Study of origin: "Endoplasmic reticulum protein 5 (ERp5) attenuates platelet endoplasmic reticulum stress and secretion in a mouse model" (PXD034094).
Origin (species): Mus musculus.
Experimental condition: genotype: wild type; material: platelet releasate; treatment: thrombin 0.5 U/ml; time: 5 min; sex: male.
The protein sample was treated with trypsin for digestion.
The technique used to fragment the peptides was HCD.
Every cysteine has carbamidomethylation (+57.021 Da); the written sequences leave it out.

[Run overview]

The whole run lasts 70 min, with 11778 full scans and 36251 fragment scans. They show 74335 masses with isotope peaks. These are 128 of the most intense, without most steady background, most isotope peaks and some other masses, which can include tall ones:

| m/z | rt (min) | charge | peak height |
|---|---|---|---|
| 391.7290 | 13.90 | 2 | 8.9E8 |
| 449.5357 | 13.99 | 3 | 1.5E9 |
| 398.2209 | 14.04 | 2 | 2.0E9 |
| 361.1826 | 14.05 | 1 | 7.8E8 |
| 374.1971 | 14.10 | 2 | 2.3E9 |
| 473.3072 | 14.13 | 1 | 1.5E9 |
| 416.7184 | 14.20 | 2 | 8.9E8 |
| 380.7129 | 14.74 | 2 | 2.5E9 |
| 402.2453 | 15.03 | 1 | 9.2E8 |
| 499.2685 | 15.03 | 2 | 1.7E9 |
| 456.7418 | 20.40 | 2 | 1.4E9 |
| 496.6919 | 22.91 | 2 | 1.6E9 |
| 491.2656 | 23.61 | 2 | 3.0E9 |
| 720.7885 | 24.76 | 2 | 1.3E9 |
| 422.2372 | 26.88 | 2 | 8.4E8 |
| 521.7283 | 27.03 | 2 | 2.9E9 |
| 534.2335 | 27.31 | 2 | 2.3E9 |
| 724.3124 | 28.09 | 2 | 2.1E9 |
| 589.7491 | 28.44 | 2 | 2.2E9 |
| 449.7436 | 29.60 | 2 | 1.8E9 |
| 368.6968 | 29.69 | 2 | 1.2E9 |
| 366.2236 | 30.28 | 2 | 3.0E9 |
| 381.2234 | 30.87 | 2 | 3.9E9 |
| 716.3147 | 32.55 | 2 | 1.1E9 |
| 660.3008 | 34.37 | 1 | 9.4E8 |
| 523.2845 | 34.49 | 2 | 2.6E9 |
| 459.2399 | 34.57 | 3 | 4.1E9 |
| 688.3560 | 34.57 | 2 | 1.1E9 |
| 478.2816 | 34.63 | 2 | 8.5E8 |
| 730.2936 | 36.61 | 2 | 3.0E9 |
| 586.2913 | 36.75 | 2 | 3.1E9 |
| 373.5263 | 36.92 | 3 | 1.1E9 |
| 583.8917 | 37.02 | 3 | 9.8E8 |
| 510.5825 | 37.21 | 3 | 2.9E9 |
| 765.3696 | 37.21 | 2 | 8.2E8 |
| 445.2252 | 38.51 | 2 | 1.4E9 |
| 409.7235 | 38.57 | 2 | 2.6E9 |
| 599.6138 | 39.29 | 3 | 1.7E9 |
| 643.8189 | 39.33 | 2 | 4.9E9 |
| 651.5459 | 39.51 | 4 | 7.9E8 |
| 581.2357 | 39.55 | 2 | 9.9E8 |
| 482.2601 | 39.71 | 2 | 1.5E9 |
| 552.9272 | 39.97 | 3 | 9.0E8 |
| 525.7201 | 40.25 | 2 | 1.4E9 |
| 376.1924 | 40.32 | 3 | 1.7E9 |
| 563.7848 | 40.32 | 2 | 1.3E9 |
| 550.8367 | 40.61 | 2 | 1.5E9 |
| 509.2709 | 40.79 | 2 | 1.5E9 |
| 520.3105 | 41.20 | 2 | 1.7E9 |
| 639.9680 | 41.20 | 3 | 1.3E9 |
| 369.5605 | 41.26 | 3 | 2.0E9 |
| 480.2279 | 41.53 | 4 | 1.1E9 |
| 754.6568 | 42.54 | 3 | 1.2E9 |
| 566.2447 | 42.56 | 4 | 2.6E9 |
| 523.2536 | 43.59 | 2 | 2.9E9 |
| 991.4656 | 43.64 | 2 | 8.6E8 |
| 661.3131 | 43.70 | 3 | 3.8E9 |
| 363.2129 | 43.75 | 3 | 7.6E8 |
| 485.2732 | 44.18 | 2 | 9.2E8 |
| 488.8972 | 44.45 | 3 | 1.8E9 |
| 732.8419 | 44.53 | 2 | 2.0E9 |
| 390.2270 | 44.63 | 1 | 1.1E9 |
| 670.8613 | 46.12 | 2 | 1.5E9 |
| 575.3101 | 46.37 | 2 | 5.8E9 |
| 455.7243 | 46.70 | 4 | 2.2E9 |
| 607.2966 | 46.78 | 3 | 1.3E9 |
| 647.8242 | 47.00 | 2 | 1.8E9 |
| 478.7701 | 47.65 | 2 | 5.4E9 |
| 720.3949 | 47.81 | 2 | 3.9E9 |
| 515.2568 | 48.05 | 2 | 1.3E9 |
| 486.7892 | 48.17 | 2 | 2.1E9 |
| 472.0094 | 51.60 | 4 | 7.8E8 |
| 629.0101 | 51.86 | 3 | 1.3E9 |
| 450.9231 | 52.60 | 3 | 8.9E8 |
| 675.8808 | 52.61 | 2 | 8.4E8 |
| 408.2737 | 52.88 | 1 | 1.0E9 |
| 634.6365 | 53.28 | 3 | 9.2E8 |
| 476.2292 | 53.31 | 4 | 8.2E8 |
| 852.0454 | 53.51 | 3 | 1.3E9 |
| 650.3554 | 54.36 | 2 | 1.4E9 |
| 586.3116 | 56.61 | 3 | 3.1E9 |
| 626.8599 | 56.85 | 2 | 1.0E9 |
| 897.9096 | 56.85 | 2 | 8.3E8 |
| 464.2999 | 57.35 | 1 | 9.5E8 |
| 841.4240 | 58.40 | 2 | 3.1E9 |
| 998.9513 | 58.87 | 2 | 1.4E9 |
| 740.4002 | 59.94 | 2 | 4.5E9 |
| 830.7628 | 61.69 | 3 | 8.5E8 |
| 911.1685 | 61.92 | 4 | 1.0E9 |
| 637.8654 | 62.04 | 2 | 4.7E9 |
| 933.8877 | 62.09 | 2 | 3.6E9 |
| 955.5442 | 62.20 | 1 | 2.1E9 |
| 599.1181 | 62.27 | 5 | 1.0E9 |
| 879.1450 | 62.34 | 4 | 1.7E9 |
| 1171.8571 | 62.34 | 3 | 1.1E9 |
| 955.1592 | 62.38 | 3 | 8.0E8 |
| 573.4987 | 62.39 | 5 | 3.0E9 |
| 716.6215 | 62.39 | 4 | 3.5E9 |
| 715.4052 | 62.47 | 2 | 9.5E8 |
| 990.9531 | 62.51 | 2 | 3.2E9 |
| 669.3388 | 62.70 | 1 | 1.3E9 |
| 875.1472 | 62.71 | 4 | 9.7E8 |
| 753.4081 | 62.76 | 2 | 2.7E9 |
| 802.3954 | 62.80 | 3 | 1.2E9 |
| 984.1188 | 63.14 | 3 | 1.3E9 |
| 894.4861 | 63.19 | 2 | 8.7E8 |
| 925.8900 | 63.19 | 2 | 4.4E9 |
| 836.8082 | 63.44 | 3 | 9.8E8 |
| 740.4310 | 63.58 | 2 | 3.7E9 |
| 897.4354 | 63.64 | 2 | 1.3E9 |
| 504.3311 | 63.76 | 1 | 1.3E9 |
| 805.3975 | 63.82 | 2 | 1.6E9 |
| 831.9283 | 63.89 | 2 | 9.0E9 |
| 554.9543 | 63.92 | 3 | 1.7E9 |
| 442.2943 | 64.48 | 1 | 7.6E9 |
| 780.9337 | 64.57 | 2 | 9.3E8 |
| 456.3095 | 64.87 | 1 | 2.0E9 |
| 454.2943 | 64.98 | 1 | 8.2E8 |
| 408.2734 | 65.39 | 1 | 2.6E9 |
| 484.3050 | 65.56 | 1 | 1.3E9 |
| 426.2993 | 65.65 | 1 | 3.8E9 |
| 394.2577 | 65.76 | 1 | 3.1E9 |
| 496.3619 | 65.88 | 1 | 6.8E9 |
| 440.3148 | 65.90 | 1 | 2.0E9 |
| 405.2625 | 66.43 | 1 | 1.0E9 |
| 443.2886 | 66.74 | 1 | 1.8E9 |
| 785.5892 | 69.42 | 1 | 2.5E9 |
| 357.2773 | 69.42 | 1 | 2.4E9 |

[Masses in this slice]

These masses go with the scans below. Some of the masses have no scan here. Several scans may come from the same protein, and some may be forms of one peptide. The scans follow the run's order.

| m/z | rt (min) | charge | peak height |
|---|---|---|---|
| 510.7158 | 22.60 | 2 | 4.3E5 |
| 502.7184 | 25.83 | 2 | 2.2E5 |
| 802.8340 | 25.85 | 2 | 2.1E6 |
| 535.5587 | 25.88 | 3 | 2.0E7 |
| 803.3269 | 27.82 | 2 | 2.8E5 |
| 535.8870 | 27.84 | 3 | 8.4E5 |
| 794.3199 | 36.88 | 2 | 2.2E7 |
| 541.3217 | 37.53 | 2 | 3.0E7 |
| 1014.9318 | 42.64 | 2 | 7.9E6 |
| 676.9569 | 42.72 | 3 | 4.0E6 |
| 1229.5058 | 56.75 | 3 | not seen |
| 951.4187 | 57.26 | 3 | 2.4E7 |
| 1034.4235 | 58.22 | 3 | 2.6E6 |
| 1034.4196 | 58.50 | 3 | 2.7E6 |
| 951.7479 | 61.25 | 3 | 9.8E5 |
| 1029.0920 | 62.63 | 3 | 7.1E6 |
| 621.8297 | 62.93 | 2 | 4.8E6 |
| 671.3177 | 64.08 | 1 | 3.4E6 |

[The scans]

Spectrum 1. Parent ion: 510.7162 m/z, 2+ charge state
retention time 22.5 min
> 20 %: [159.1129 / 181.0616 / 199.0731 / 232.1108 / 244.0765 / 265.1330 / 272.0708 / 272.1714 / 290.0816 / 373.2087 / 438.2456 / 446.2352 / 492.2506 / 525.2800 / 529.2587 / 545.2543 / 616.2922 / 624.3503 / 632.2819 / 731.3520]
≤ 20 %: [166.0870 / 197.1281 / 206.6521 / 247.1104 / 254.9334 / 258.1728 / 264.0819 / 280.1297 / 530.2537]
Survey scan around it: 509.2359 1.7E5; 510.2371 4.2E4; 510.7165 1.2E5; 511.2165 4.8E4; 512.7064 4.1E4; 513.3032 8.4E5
What each peak is: -
Best match: no reliable match

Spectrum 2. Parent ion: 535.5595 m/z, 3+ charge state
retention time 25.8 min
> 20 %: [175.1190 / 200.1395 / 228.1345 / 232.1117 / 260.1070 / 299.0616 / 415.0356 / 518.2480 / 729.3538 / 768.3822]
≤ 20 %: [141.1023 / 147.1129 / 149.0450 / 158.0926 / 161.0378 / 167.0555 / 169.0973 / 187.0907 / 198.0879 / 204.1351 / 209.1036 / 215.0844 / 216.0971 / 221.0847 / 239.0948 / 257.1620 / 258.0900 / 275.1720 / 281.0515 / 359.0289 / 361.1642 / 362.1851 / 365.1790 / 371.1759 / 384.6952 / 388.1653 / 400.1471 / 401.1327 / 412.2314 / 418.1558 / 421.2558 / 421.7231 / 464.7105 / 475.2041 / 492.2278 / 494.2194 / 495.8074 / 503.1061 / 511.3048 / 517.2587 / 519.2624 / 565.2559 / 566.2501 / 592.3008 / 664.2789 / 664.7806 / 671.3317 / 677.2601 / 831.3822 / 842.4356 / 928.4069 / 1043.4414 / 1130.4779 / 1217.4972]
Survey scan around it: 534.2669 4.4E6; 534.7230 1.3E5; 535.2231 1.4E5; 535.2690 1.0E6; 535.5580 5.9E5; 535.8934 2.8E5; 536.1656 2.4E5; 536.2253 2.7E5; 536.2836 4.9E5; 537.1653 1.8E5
What each peak is: 147.1129 y1; 204.1351 y2; 275.1720 y3; 412.2314 y4; 511.3048 y5; 671.3317 y6; 768.3822 y7; 384.6952 y7++; 928.4069 y8; 464.7105 y8++; 1043.4414 y9; 1130.4779 y10; 1217.4972 y11; 260.1070 b2; 388.1653 b3; 677.2601 b6; 257.1620 y3-H2O; 664.2789 y12-H2O++; 232.1117 a2; 198.0879 QS-H2O internal; 200.1395 VQ-CO internal; 209.1036 HA internal; 216.0971 QS internal; 228.1345 VQ internal; 258.0900 CP internal; 418.1558 QSSD internal; 494.2194 PCVH internal; 565.2559 PCVHA internal; 664.7806 y12-H2O++ 13C
Best match: CVQSSDCPCVHAGK
Confidence in the match: very strong, 99%

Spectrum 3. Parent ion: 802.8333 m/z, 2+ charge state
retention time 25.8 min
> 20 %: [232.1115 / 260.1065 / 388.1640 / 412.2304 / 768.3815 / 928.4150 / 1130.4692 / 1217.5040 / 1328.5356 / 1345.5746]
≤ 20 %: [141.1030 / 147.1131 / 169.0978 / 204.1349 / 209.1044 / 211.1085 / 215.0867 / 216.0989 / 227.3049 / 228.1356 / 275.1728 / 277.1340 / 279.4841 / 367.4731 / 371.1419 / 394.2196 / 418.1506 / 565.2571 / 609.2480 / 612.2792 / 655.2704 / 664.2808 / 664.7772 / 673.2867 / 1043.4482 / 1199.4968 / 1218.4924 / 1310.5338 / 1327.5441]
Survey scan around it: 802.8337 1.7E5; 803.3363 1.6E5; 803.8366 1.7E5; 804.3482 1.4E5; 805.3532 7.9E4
Same neutral mass as scan 2, in a different charge state and at about the same time. Shared peaks include that scan's y2, y3, y4, y7, y8, y9, y10 and y11.
What each peak is: 147.1131 y1; 204.1349 y2; 275.1728 y3; 412.2304 y4; 768.3815 y7; 928.4150 y8; 1043.4482 y9; 1130.4692 y10; 1217.5040 y11; 609.2480 y11++; 1345.5746 y12; 673.2867 y12++; 260.1065 b2; 388.1640 b3; 394.2196 y4-H2O; 1199.4968 y11-H2O; 1327.5441 y12-H2O; 1328.5356 y12-NH3; 664.2808 y12-H2O++; 664.7772 y12-NH3++; 371.1419 b3-NH3; 232.1115 a2; 209.1044 HA internal; 216.0989 QS internal; 228.1356 VQ internal; 565.2571 PCVHA internal
Best match: CVQSSDCPCVHAGK
Confidence in the match: very strong, 99%

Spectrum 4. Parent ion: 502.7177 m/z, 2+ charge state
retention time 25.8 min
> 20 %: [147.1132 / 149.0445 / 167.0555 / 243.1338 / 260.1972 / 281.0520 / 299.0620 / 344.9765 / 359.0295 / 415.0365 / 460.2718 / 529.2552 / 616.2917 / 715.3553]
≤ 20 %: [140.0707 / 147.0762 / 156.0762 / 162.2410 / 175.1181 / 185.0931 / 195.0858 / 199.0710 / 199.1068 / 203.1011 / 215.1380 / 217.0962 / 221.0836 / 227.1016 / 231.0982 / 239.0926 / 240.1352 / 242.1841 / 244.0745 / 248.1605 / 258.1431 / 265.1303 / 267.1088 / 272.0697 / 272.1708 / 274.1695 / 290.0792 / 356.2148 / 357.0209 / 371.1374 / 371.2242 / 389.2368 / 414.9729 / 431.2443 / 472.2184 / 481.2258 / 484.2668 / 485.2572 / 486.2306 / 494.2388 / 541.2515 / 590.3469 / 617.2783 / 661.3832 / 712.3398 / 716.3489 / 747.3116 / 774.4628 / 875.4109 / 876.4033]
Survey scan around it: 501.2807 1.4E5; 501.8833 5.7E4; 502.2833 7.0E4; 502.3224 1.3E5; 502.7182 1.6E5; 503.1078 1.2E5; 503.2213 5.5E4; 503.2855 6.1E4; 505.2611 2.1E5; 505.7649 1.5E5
What each peak is: 175.1181 y1; 272.1708 y2; 529.2552 y4; 265.1303 y4++; 616.2917 y5; 715.3553 y6; 290.0792 b2; 272.0697 b2-H2O; 371.1374 b3-H2O
Best match: ECVSPCPR
Confidence in the match: strong, 95%

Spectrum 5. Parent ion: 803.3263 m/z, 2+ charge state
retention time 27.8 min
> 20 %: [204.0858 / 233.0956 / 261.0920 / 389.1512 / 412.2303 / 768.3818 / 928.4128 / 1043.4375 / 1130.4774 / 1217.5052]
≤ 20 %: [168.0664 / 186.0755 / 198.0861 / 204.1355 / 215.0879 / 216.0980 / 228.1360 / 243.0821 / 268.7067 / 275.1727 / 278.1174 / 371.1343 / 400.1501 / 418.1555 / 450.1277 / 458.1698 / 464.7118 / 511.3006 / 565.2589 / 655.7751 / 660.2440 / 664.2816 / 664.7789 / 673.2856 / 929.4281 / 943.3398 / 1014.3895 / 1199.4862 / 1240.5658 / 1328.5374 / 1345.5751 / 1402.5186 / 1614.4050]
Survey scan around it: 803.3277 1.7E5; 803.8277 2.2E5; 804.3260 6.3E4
Against scan 2, the neutral mass is about 0.98 Da heavier. Recurring here: scan 2's y4, y5, y7, y8, y8++, y9, y10 and y11. Shifted by that mass: that scan's b3 to 389.1512.
What each peak is: 204.1355 y2; 275.1727 y3; 412.2303 y4; 511.3006 y5; 768.3818 y7; 928.4128 y8; 464.7118 y8++; 1043.4375 y9; 1130.4774 y10; 1217.5052 y11; 389.1512 b3; 1402.5186 b12; 1199.4862 y11-H2O; 1328.5374 y12-H2O; 664.7789 y12-H2O++; 371.1343 b3-H2O; 458.1698 b4-H2O; 450.1277 SSDC internal; 565.2589 PCVHA internal
Best match: CVQ[Deamidated]SSDCPCVHAGK
Confidence in the match: strong, 90%

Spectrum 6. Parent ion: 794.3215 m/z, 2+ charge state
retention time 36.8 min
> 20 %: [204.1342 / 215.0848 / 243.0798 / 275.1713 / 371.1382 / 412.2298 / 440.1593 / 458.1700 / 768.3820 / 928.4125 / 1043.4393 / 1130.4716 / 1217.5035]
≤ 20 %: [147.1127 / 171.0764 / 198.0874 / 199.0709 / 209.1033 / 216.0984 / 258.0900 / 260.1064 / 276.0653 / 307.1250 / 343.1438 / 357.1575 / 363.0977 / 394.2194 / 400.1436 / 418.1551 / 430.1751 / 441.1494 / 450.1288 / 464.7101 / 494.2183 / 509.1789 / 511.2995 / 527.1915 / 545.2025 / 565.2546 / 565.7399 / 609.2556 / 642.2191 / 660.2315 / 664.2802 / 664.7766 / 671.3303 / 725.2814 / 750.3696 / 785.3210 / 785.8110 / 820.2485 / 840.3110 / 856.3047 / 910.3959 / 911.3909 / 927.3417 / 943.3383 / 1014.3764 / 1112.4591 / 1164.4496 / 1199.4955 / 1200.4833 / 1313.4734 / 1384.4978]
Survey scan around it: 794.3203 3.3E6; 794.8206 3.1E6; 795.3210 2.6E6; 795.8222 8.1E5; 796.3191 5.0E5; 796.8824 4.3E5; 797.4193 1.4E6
Against scan 3, this peptide measures about 17.02 Da lighter. Recurring here: that scan's y3, y4, y7, y8, y9, y10, y11 and y11++. Moved by the same mass, divided by the ion's charge: that scan's b3 to 371.1382, y12++ to 664.7766.
What each peak is: 147.1127 y1; 204.1342 y2; 275.1713 y3; 412.2298 y4; 511.2995 y5; 671.3303 y6; 768.3820 y7; 928.4125 y8; 464.7101 y8++; 1043.4393 y9; 1130.4716 y10; 565.7399 y10++; 1217.5035 y11; 609.2556 y11++; 664.7766 y12++; 260.1064 b2; 371.1382 b3; 458.1700 b4; 545.2025 b5; 660.2315 b6; 1313.4734 b11; 1384.4978 b12; 394.2194 y4-H2O; 911.3909 y8-NH3; 1112.4591 y10-H2O; 1199.4955 y11-H2O; 1200.4833 y11-NH3; 440.1593 b4-H2O; 527.1915 b5-H2O; 642.2191 b6-H2O; 343.1438 a3; 430.1751 a4; 785.3210 prec-H2O++; 785.8110 prec-NH3++; 171.0764 Q[Ammonia-loss]S-CO internal; 199.0709 Q[Ammonia-loss]S internal; 209.1033 HA internal; 258.0900 CP internal; 276.0653 DC internal; 357.1575 PCV internal; 363.0977 SDC internal; 450.1288 SSDC internal; 494.2183 PCVH internal; 565.2546 PCVHA internal
Best match: CVQ[Ammonia-loss]SSDCPCVHAGK
Confidence in the match: moderate, 75%
Alternative assignments: something else (very weak, 25%)

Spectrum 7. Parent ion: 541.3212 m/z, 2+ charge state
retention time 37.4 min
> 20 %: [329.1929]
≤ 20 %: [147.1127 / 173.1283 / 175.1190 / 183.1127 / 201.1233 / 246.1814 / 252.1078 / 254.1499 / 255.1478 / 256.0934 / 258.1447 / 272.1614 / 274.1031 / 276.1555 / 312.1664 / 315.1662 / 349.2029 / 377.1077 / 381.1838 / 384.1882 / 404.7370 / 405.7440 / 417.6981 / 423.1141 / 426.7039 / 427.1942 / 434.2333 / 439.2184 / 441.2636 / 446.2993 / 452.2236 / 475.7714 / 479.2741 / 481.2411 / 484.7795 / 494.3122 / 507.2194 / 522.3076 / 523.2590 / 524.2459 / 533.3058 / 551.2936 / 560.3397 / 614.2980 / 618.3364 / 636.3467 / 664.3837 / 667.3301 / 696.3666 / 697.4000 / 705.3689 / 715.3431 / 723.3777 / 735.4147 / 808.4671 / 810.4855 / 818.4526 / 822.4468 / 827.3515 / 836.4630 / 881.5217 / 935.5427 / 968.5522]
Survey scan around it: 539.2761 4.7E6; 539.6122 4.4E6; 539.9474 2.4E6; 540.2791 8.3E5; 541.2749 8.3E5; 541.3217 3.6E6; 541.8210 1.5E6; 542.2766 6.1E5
What each peak is: 147.1127 y1; 246.1814 y2; 446.2993 y4; 560.3397 y5; 697.4000 y6; 349.2029 y6++; 810.4855 y7; 405.7440 y7++; 881.5217 y8; 441.2636 y8++; 968.5522 y9; 484.7795 y9++; 201.1233 b2; 272.1614 b3; 522.3076 b5; 636.3467 b6; 723.3777 b7; 836.4630 b8; 475.7714 y9-H2O++; 183.1127 b2-H2O; 254.1499 b3-H2O; 618.3364 b6-H2O; 705.3689 b7-H2O; 818.4526 b8-H2O; 173.1283 a2; 494.3122 a5; 808.4671 a8; 252.1078 HN internal; 315.1662 NSL internal; 452.2236 LHNS internal
Best match: LSALHNSLVK
Confidence in the match: very strong, 99%

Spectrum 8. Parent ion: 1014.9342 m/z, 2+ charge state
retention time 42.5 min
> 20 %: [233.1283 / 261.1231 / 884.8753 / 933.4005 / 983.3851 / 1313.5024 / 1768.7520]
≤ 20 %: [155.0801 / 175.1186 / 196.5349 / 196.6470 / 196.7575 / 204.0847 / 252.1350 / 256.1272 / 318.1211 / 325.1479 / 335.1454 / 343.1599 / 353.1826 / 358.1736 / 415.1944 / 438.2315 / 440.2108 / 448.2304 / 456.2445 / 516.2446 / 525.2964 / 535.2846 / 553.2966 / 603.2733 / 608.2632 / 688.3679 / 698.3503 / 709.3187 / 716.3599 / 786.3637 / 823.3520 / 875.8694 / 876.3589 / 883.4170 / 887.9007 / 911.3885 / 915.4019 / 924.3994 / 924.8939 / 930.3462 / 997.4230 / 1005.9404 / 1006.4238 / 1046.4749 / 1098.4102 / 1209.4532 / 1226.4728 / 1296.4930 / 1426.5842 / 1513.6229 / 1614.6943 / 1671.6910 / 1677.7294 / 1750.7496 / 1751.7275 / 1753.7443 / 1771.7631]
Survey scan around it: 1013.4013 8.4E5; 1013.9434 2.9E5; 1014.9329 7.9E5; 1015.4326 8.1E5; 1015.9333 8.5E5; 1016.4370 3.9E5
What each peak is: 175.1186 y1; 335.1454 y2; 448.2304 y3; 608.2632 y4; 709.3187 y5; 823.3520 y6; 983.3851 y7; 1098.4102 y8; 1226.4728 y9; 1313.5024 y10; 1426.5842 y11; 1513.6229 y12; 1671.6910 y14; 1768.7520 y15; 884.8753 y15++; 933.4005 y16++; 261.1231 b2; 358.1736 b3; 415.1944 b4; 516.2446 b5; 603.2733 b6; 716.3599 b7; 1046.4749 b10; 318.1211 y2-NH3; 1209.4532 y9-NH3; 1296.4930 y10-NH3; 1750.7496 y15-H2O; 1751.7275 y15-NH3; 875.8694 y15-H2O++; 876.3589 y15-NH3++; 924.3994 y16-H2O++; 924.8939 y16-NH3++; 698.3503 b7-H2O; 233.1283 a2; 688.3679 a7; 1005.9404 prec-H2O++; 1006.4238 prec-NH3++; 155.0801 PG internal; 252.1350 PPG internal; 256.1272 PGT internal; 343.1599 PGTS internal; 353.1826 PPGT internal; 440.2108 PPGTS internal; 456.2445 PGTSL internal; 553.2966 PPGTSL internal
Best match: YPPGTSLSQDCNTCICR
Confidence in the match: very strong, 99%

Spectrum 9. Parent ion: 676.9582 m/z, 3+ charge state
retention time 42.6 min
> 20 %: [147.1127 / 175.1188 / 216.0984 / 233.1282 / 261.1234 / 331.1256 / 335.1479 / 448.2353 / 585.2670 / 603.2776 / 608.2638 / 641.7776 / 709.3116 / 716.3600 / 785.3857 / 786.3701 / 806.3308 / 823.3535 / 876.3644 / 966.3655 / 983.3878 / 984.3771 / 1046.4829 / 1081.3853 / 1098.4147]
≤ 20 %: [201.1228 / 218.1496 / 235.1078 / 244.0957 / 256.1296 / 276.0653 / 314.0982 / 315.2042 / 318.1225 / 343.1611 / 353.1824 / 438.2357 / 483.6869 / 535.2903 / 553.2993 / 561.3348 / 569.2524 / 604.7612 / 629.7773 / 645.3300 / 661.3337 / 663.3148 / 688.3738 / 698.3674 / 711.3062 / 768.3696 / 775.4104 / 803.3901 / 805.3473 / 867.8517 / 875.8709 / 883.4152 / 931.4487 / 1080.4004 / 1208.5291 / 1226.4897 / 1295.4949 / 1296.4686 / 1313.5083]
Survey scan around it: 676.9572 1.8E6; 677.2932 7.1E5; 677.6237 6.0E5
The same neutral mass as scan 8, at another charge and at about the same time. Recurring here: that scan's y3, y4, y5, y6, y7, y8, y9 and y10.
What each peak is: 175.1188 y1; 335.1479 y2; 448.2353 y3; 608.2638 y4; 709.3116 y5; 823.3535 y6; 983.3878 y7; 1098.4147 y8; 1226.4897 y9; 1313.5083 y10; 261.1234 b2; 603.2776 b6; 716.3600 b7; 803.3901 b8; 931.4487 b9; 1046.4829 b10; 318.1225 y2-NH3; 805.3473 y6-H2O; 806.3308 y6-NH3; 966.3655 y7-NH3; 483.6869 y7-NH3++; 1080.4004 y8-H2O; 1081.3853 y8-NH3; 1295.4949 y10-H2O; 1296.4686 y10-NH3; 875.8709 y15-H2O++; 876.3644 y15-NH3++; 585.2670 b6-H2O; 785.3857 b8-H2O; 233.1282 a2; 201.1228 SL internal; 216.0984 SQ internal; 256.1296 PGT internal; 276.0653 DC internal; 331.1256 SQD internal; 343.1611 PGTS internal; 353.1824 PPGT internal; 553.2993 PPGTSL internal
Best match: YPPGTSLSQDCNTCICR
Confidence in the match: strong, 95%

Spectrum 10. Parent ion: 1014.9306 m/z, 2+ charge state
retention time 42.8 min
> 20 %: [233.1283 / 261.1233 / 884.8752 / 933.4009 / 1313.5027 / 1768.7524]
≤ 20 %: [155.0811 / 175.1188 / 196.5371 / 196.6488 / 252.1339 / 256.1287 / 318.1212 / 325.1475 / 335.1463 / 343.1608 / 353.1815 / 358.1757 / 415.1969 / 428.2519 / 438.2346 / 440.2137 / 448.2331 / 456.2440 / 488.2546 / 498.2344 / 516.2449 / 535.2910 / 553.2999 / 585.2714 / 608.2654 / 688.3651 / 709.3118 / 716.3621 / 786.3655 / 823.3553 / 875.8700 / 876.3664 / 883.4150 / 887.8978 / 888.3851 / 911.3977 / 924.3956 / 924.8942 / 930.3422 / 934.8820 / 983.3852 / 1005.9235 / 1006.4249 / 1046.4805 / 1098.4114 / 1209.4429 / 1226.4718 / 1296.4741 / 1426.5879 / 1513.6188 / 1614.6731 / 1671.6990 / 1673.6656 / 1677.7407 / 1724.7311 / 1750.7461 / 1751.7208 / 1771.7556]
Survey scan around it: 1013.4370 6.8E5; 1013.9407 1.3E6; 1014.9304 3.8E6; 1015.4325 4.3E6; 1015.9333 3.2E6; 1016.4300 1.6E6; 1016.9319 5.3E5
Same neutral mass as scan 9, at another charge and at about the same time. Recurring here: scan 9's y3, y4, y5, y6, y7, y8, y9 and y10.
What each peak is: 175.1188 y1; 335.1463 y2; 448.2331 y3; 608.2654 y4; 709.3118 y5; 823.3553 y6; 983.3852 y7; 1098.4114 y8; 1226.4718 y9; 1313.5027 y10; 1426.5879 y11; 1513.6188 y12; 1614.6731 y13; 1671.6990 y14; 1768.7524 y15; 884.8752 y15++; 933.4009 y16++; 261.1233 b2; 358.1757 b3; 415.1969 b4; 516.2449 b5; 716.3621 b7; 1046.4805 b10; 318.1212 y2-NH3; 1209.4429 y9-NH3; 1296.4741 y10-NH3; 1751.7208 y15-NH3; 875.8700 y15-H2O++; 876.3664 y15-NH3++; 924.3956 y16-H2O++; 924.8942 y16-NH3++; 498.2344 b5-H2O; 585.2714 b6-H2O; 233.1283 a2; 688.3651 a7; 1005.9235 prec-H2O++; 1006.4249 prec-NH3++; 155.0811 PG internal; 252.1339 PPG internal; 256.1287 PGT internal; 343.1608 PGTS internal; 353.1815 PPGT internal; 440.2137 PPGTS internal; 456.2440 PGTSL internal; 553.2999 PPGTSL internal
Best match: YPPGTSLSQDCNTCICR
Confidence in the match: very strong, 99%

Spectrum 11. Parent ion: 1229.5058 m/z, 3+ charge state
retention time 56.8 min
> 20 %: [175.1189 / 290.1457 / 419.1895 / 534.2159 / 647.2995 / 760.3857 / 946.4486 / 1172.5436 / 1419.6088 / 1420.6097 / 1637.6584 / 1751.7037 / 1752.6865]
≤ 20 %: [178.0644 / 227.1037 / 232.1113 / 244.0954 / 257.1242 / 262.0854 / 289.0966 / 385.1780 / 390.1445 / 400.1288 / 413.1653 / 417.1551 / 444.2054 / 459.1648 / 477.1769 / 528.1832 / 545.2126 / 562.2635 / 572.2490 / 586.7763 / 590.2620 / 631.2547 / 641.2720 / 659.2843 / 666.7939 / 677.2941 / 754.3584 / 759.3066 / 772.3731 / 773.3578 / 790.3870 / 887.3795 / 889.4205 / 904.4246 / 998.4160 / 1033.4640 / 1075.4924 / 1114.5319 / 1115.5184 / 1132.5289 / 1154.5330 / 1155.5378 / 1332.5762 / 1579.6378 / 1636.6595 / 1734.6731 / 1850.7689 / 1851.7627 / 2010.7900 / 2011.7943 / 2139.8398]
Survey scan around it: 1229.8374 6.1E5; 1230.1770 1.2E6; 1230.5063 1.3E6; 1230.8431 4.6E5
What each peak is: 175.1189 y1; 290.1457 y2; 419.1895 y3; 534.2159 y4; 647.2995 y5; 760.3857 y6; 889.4205 y7; 946.4486 y8; 1075.4924 y9; 1172.5436 y10; 586.7763 y10++; 1332.5762 y11; 666.7939 y11++; 1419.6088 y12; 1579.6378 y13; 1636.6595 y14; 1850.7689 y16; 2010.7900 y17; 262.0854 b2; 390.1445 b3; 477.1769 b4; 590.2620 b5; 677.2941 b6; 904.4246 b8; 1033.4640 b9; 1132.5289 b10; 1420.6097 b12; 1154.5330 y10-H2O; 1734.6731 y15-NH3; 459.1648 b4-H2O; 572.2490 b5-H2O; 659.2843 b6-H2O; 772.3731 b7-H2O; 773.3578 b7-NH3; 1114.5319 b10-H2O; 562.2635 a5; 227.1037 PE internal; 244.0954 NE internal; 257.1242 QQ internal; 289.0966 CQ internal; 413.1653 PEGE internal; 417.1551 CQQ internal; 545.2126 CQQQ internal; 1155.5378 y10-H2O 13C; 1637.6584 y14 13C; 1851.7627 y16 13C; 2011.7943 y17 13C
Best match: TCQSLSINEVCQQQCVDGCSCPEGELLDEDR
Confidence in the match: very strong, 99%

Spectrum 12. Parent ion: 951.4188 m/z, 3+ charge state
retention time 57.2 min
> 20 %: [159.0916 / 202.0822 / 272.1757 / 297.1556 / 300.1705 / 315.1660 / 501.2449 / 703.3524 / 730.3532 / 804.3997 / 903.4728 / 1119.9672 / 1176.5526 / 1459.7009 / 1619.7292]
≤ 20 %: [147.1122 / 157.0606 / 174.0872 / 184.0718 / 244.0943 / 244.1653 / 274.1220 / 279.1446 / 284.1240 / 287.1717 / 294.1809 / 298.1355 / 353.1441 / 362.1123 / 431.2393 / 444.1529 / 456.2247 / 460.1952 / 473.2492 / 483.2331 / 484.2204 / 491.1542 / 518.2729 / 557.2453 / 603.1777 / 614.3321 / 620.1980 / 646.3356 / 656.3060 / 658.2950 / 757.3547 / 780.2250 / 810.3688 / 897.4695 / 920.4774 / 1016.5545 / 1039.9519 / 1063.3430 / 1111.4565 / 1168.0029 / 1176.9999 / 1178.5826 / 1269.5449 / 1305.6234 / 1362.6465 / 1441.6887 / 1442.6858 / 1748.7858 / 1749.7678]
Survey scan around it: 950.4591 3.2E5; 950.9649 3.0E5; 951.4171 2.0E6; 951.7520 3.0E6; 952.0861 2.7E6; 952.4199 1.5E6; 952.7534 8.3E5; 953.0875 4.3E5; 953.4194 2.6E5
What each peak is: 147.1122 y1; 294.1809 y2; 431.2393 y3; 518.2729 y4; 646.3356 y5; 703.3524 y6; 804.3997 y7; 903.4728 y8; 1016.5545 y9; 1305.6234 y11; 1362.6465 y12; 1459.7009 y13; 730.3532 y13++; 1619.7292 y14; 810.3688 y14++; 1748.7858 y15; 1039.9519 y18++; 1119.9672 y19++; 1269.5449 y21++; 202.0822 b2; 315.1660 b3; 501.2449 b4; 614.3321 b5; 1441.6887 y13-H2O; 1442.6858 y13-NH3; 1111.4565 y19-NH3++; 1168.0029 y20-NH3++; 184.0718 b2-H2O; 297.1556 b3-H2O; 483.2331 b4-H2O; 484.2204 b4-NH3; 174.0872 a2; 287.1717 a3; 473.2492 a4; 244.0943 NE internal; 272.1757 LW-CO internal; 274.1220 IC internal; 284.1240 PGE internal; 300.1705 LW internal; 362.1123 CSN internal; 444.1529 ECPG internal; 491.1542 CSNE internal; 656.3060 PGECLV internal; 159.0916 immonium W
Best match: NSLWICSNEECPGECLVTGQSHFK
Confidence in the match: very strong, 99%

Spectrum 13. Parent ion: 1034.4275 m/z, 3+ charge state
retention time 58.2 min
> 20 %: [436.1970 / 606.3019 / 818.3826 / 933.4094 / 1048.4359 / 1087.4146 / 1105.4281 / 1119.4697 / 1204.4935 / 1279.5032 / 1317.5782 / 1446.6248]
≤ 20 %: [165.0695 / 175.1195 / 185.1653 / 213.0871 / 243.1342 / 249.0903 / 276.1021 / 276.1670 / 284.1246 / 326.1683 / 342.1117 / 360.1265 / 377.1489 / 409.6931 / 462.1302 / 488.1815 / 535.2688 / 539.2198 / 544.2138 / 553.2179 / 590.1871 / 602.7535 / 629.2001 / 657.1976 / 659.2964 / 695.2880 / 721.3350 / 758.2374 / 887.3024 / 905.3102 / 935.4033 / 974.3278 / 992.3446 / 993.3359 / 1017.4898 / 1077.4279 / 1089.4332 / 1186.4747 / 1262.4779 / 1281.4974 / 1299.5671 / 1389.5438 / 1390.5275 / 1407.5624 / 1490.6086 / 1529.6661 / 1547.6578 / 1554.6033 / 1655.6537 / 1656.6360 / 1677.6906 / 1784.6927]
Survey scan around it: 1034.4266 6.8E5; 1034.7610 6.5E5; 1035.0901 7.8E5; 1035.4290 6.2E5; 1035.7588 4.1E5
What each peak is: 175.1195 y1; 276.1670 y2; 436.1970 y3; 535.2688 y4; 606.3019 y5; 721.3350 y6; 818.3826 y7; 409.6931 y7++; 933.4094 y8; 1048.4359 y9; 1119.4697 y10; 1279.5032 y11; 1407.5624 y12; 1554.6033 y13; 1655.6537 y14; 1784.6927 y15; 657.1976 b5; 758.2374 b6; 905.3102 b7; 992.3446 b8; 1105.4281 b9; 553.2179 b9++; 1204.4935 b10; 602.7535 b10++; 1317.5782 b11; 659.2964 b11++; 1446.6248 b12; 1547.6578 b13; 1262.4779 y11-NH3; 1389.5438 y12-H2O; 1390.5275 y12-NH3; 695.2880 y12-H2O++; 1490.6086 y13-CH4SO; 887.3024 b7-H2O; 974.3278 b8-H2O; 1087.4146 b9-H2O; 544.2138 b9-H2O++; 1186.4747 b10-H2O; 1299.5671 b11-H2O; 1529.6661 b13-H2O; 629.2001 a5; 1077.4279 a9; 213.0871 DP internal; 243.1342 IE internal; 249.0903 TM[Oxidation] internal; 276.1021 M[Oxidation]Q internal; 284.1246 PDA internal; 377.1489 TM[Oxidation]Q internal; 462.1302 CADD internal
Best match: DCEDHTFSIVIETM[Oxidation]QCADDPDAVCTR
Confidence in the match: very strong, 99%

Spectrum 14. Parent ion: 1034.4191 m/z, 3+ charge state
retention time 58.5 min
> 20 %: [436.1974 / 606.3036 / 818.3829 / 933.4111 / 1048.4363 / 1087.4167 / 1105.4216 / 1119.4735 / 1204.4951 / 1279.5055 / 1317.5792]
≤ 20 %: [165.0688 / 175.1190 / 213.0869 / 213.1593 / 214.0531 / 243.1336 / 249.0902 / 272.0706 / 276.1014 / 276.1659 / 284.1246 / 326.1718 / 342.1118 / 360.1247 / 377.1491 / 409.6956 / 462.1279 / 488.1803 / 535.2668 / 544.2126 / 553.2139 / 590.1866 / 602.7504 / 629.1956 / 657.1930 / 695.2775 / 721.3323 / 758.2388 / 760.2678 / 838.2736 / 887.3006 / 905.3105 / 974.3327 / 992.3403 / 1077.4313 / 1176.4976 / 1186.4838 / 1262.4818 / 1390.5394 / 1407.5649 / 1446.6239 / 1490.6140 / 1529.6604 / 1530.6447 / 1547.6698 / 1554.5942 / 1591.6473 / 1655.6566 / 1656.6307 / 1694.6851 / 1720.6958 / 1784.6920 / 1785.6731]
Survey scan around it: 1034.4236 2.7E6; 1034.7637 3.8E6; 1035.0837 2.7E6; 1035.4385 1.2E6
The same precursor as scan 13 and at about the same time. The peaks in common include scan 13's y8, y9, y10, y11, y12, y13, y14 and y15.
What each peak is: 175.1190 y1; 276.1659 y2; 436.1974 y3; 535.2668 y4; 606.3036 y5; 721.3323 y6; 818.3829 y7; 409.6956 y7++; 933.4111 y8; 1048.4363 y9; 1119.4735 y10; 1279.5055 y11; 1407.5649 y12; 1554.5942 y13; 1655.6566 y14; 1784.6920 y15; 657.1930 b5; 758.2388 b6; 905.3105 b7; 992.3403 b8; 1105.4216 b9; 553.2139 b9++; 1204.4951 b10; 602.7504 b10++; 1317.5792 b11; 1446.6239 b12; 1547.6698 b13; 1262.4818 y11-NH3; 1390.5394 y12-NH3; 695.2775 y12-H2O++; 1591.6473 y14-CH4SO; 1720.6958 y15-CH4SO; 887.3006 b7-H2O; 974.3327 b8-H2O; 1087.4167 b9-H2O; 544.2126 b9-H2O++; 1186.4838 b10-H2O; 1529.6604 b13-H2O; 629.1956 a5; 1077.4313 a9; 1176.4976 a10; 213.0869 DP internal; 213.1593 IV internal; 243.1336 IE internal; 249.0902 TM[Oxidation] internal; 276.1014 M[Oxidation]Q internal; 284.1246 PDA internal; 377.1491 TM[Oxidation]Q internal; 462.1279 CADD internal
Best match: DCEDHTFSIVIETM[Oxidation]QCADDPDAVCTR
Confidence in the match: very strong, 99%

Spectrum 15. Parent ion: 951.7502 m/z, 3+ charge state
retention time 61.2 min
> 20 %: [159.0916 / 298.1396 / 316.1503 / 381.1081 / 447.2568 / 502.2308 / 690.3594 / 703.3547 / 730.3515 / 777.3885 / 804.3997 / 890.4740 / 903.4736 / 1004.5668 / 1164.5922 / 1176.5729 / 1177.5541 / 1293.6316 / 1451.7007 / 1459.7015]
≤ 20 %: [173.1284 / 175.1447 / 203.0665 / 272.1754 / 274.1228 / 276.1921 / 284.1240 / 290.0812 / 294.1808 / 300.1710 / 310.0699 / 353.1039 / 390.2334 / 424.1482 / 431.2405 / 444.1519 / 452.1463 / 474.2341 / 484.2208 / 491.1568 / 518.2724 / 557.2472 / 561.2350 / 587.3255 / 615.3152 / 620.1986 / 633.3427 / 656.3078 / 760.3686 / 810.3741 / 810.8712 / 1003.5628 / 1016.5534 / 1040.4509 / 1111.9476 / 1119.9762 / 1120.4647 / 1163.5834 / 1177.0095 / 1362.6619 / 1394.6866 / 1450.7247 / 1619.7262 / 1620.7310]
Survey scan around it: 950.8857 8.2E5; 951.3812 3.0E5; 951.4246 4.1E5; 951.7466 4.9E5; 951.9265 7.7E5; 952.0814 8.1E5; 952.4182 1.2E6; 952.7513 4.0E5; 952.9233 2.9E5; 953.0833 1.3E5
Compared with scan 12, the neutral mass is about 0.99 Da heavier. The peaks in common include that scan's y8, y9, y12, y13, y13++, y14, y14++ and y19++. Moved by the same mass: scan 12's b4 to 502.2308, b5 to 615.3152.
What each peak is: 294.1808 y2; 431.2405 y3; 518.2724 y4; 703.3547 y6; 804.3997 y7; 903.4736 y8; 1016.5534 y9; 1176.5729 y10; 1362.6619 y12; 1459.7015 y13; 730.3515 y13++; 1619.7262 y14; 810.3741 y14++; 1119.9762 y19++; 203.0665 b2; 316.1503 b3; 502.2308 b4; 615.3152 b5; 298.1396 b3-H2O; 484.2208 b4-H2O; 474.2341 a4; 272.1754 LW-CO internal; 274.1228 IC internal; 284.1240 PGE internal; 290.0812 EC internal; 300.1710 LW internal; 444.1519 ECPG internal; 491.1568 CSNE internal; 656.3078 PGECLV internal; 159.0916 immonium W; 810.8712 y14++ 13C; 1620.7310 y14 13C
Best match: N[Deamidated]SLWICSNEECPGECLVTGQSHFK
Confidence in the match: very strong, 98%

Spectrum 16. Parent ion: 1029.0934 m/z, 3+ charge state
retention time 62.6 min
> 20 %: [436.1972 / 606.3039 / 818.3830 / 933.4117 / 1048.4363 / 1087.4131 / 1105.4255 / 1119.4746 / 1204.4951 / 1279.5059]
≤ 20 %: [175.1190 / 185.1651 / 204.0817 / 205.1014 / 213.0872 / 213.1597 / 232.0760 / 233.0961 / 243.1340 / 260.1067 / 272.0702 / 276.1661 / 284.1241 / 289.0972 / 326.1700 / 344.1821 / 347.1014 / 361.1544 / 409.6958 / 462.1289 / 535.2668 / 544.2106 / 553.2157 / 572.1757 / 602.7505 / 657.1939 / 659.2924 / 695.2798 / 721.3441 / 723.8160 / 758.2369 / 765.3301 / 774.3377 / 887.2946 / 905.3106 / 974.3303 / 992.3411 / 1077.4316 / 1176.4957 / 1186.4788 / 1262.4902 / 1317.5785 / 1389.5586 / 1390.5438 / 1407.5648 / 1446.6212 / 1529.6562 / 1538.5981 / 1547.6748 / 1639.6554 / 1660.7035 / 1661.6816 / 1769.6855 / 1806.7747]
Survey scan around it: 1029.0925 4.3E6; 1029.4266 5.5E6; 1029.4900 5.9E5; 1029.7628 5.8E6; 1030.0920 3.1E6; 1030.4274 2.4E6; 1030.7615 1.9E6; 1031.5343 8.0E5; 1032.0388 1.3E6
Compared with scan 14, the neutral mass is about 15.98 Da lighter. Recurring here: that scan's y5, y7, y7++, y8, y9, y10, y11 and y12. Shifted by that mass: scan 14's y13 to 1538.5981, y14 to 1639.6554.
What each peak is: 175.1190 y1; 276.1661 y2; 436.1972 y3; 535.2668 y4; 606.3039 y5; 818.3830 y7; 409.6958 y7++; 933.4117 y8; 1048.4363 y9; 1119.4746 y10; 1279.5059 y11; 1407.5648 y12; 1538.5981 y13; 1639.6554 y14; 657.1939 b5; 758.2369 b6; 905.3106 b7; 992.3411 b8; 1105.4255 b9; 553.2157 b9++; 1204.4951 b10; 602.7505 b10++; 1317.5785 b11; 659.2924 b11++; 1446.6212 b12; 723.8160 b12++; 1547.6748 b13; 774.3377 b13++; 1806.7747 b15; 1389.5586 y12-H2O; 1390.5438 y12-NH3; 695.2798 y12-H2O++; 887.2946 b7-H2O; 974.3303 b8-H2O; 1087.4131 b9-H2O; 544.2106 b9-H2O++; 1186.4788 b10-H2O; 1529.6562 b13-H2O; 765.3301 b13-H2O++; 1660.7035 b14-H2O; 1077.4316 a9; 1176.4957 a10; 185.1651 IV-CO internal; 204.0817 CA-CO internal; 205.1014 TM-CO internal; 213.0872 DP internal; 213.1597 IV internal; 232.0760 CA internal; 233.0961 TM internal; 243.1340 IE internal; 260.1067 MQ internal; 284.1241 PDA internal; 289.0972 QC internal; 326.1700 IET-H2O internal; 344.1821 IET internal; 347.1014 CAD internal; 361.1544 TMQ internal; 462.1289 CADD internal
Best match: DCEDHTFSIVIETMQCADDPDAVCTR
Confidence in the match: very strong, 99%

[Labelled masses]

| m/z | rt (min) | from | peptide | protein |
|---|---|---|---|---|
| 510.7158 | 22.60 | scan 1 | no label | - |
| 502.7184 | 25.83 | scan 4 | ECVSPCPR | Vwf |
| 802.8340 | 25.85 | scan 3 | CVQSSDCPCVHAGK | Vwf |
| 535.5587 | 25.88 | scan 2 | CVQSSDCPCVHAGK | Vwf |
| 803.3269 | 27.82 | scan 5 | CVQ[Deamidated]SSDCPCVHAGK | Vwf |
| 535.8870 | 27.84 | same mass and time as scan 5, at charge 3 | CVQ[Deamidated]SSDCPCVHAGK | Vwf |
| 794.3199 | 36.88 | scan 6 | CVQ[Ammonia-loss]SSDCPCVHAGK (uncertain) | Vwf, if the peptide is right |
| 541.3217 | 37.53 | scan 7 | LSALHNSLVK | Vwf |
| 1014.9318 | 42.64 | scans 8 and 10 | YPPGTSLSQDCNTCICR | Vwf |
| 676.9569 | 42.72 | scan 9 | YPPGTSLSQDCNTCICR | Vwf |
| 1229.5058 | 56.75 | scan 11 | TCQSLSINEVCQQQCVDGCSCPEGELLDEDR | Vwf |
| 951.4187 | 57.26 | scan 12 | NSLWICSNEECPGECLVTGQSHFK | Vwf |
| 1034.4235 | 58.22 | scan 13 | DCEDHTFSIVIETM[Oxidation]QCADDPDAVCTR | Vwf |
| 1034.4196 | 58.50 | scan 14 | DCEDHTFSIVIETM[Oxidation]QCADDPDAVCTR | Vwf |
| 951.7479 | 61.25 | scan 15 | N[Deamidated]SLWICSNEECPGECLVTGQSHFK | Vwf |
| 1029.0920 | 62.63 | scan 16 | DCEDHTFSIVIETMQCADDPDAVCTR | Vwf |
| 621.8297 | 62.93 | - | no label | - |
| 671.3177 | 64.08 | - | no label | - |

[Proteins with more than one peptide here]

- Scans 2, 3, 4, 5, 7, 8, 9, 10, 11, 12, 13, 14, 15 and 16: 7 peptides of von Willebrand factor (Vwf, Q8CIZ8). These scans cover residues 303-355, 357-397, 417-442 and 448-457 of its 2813 residues. Scan 6 may belong here too.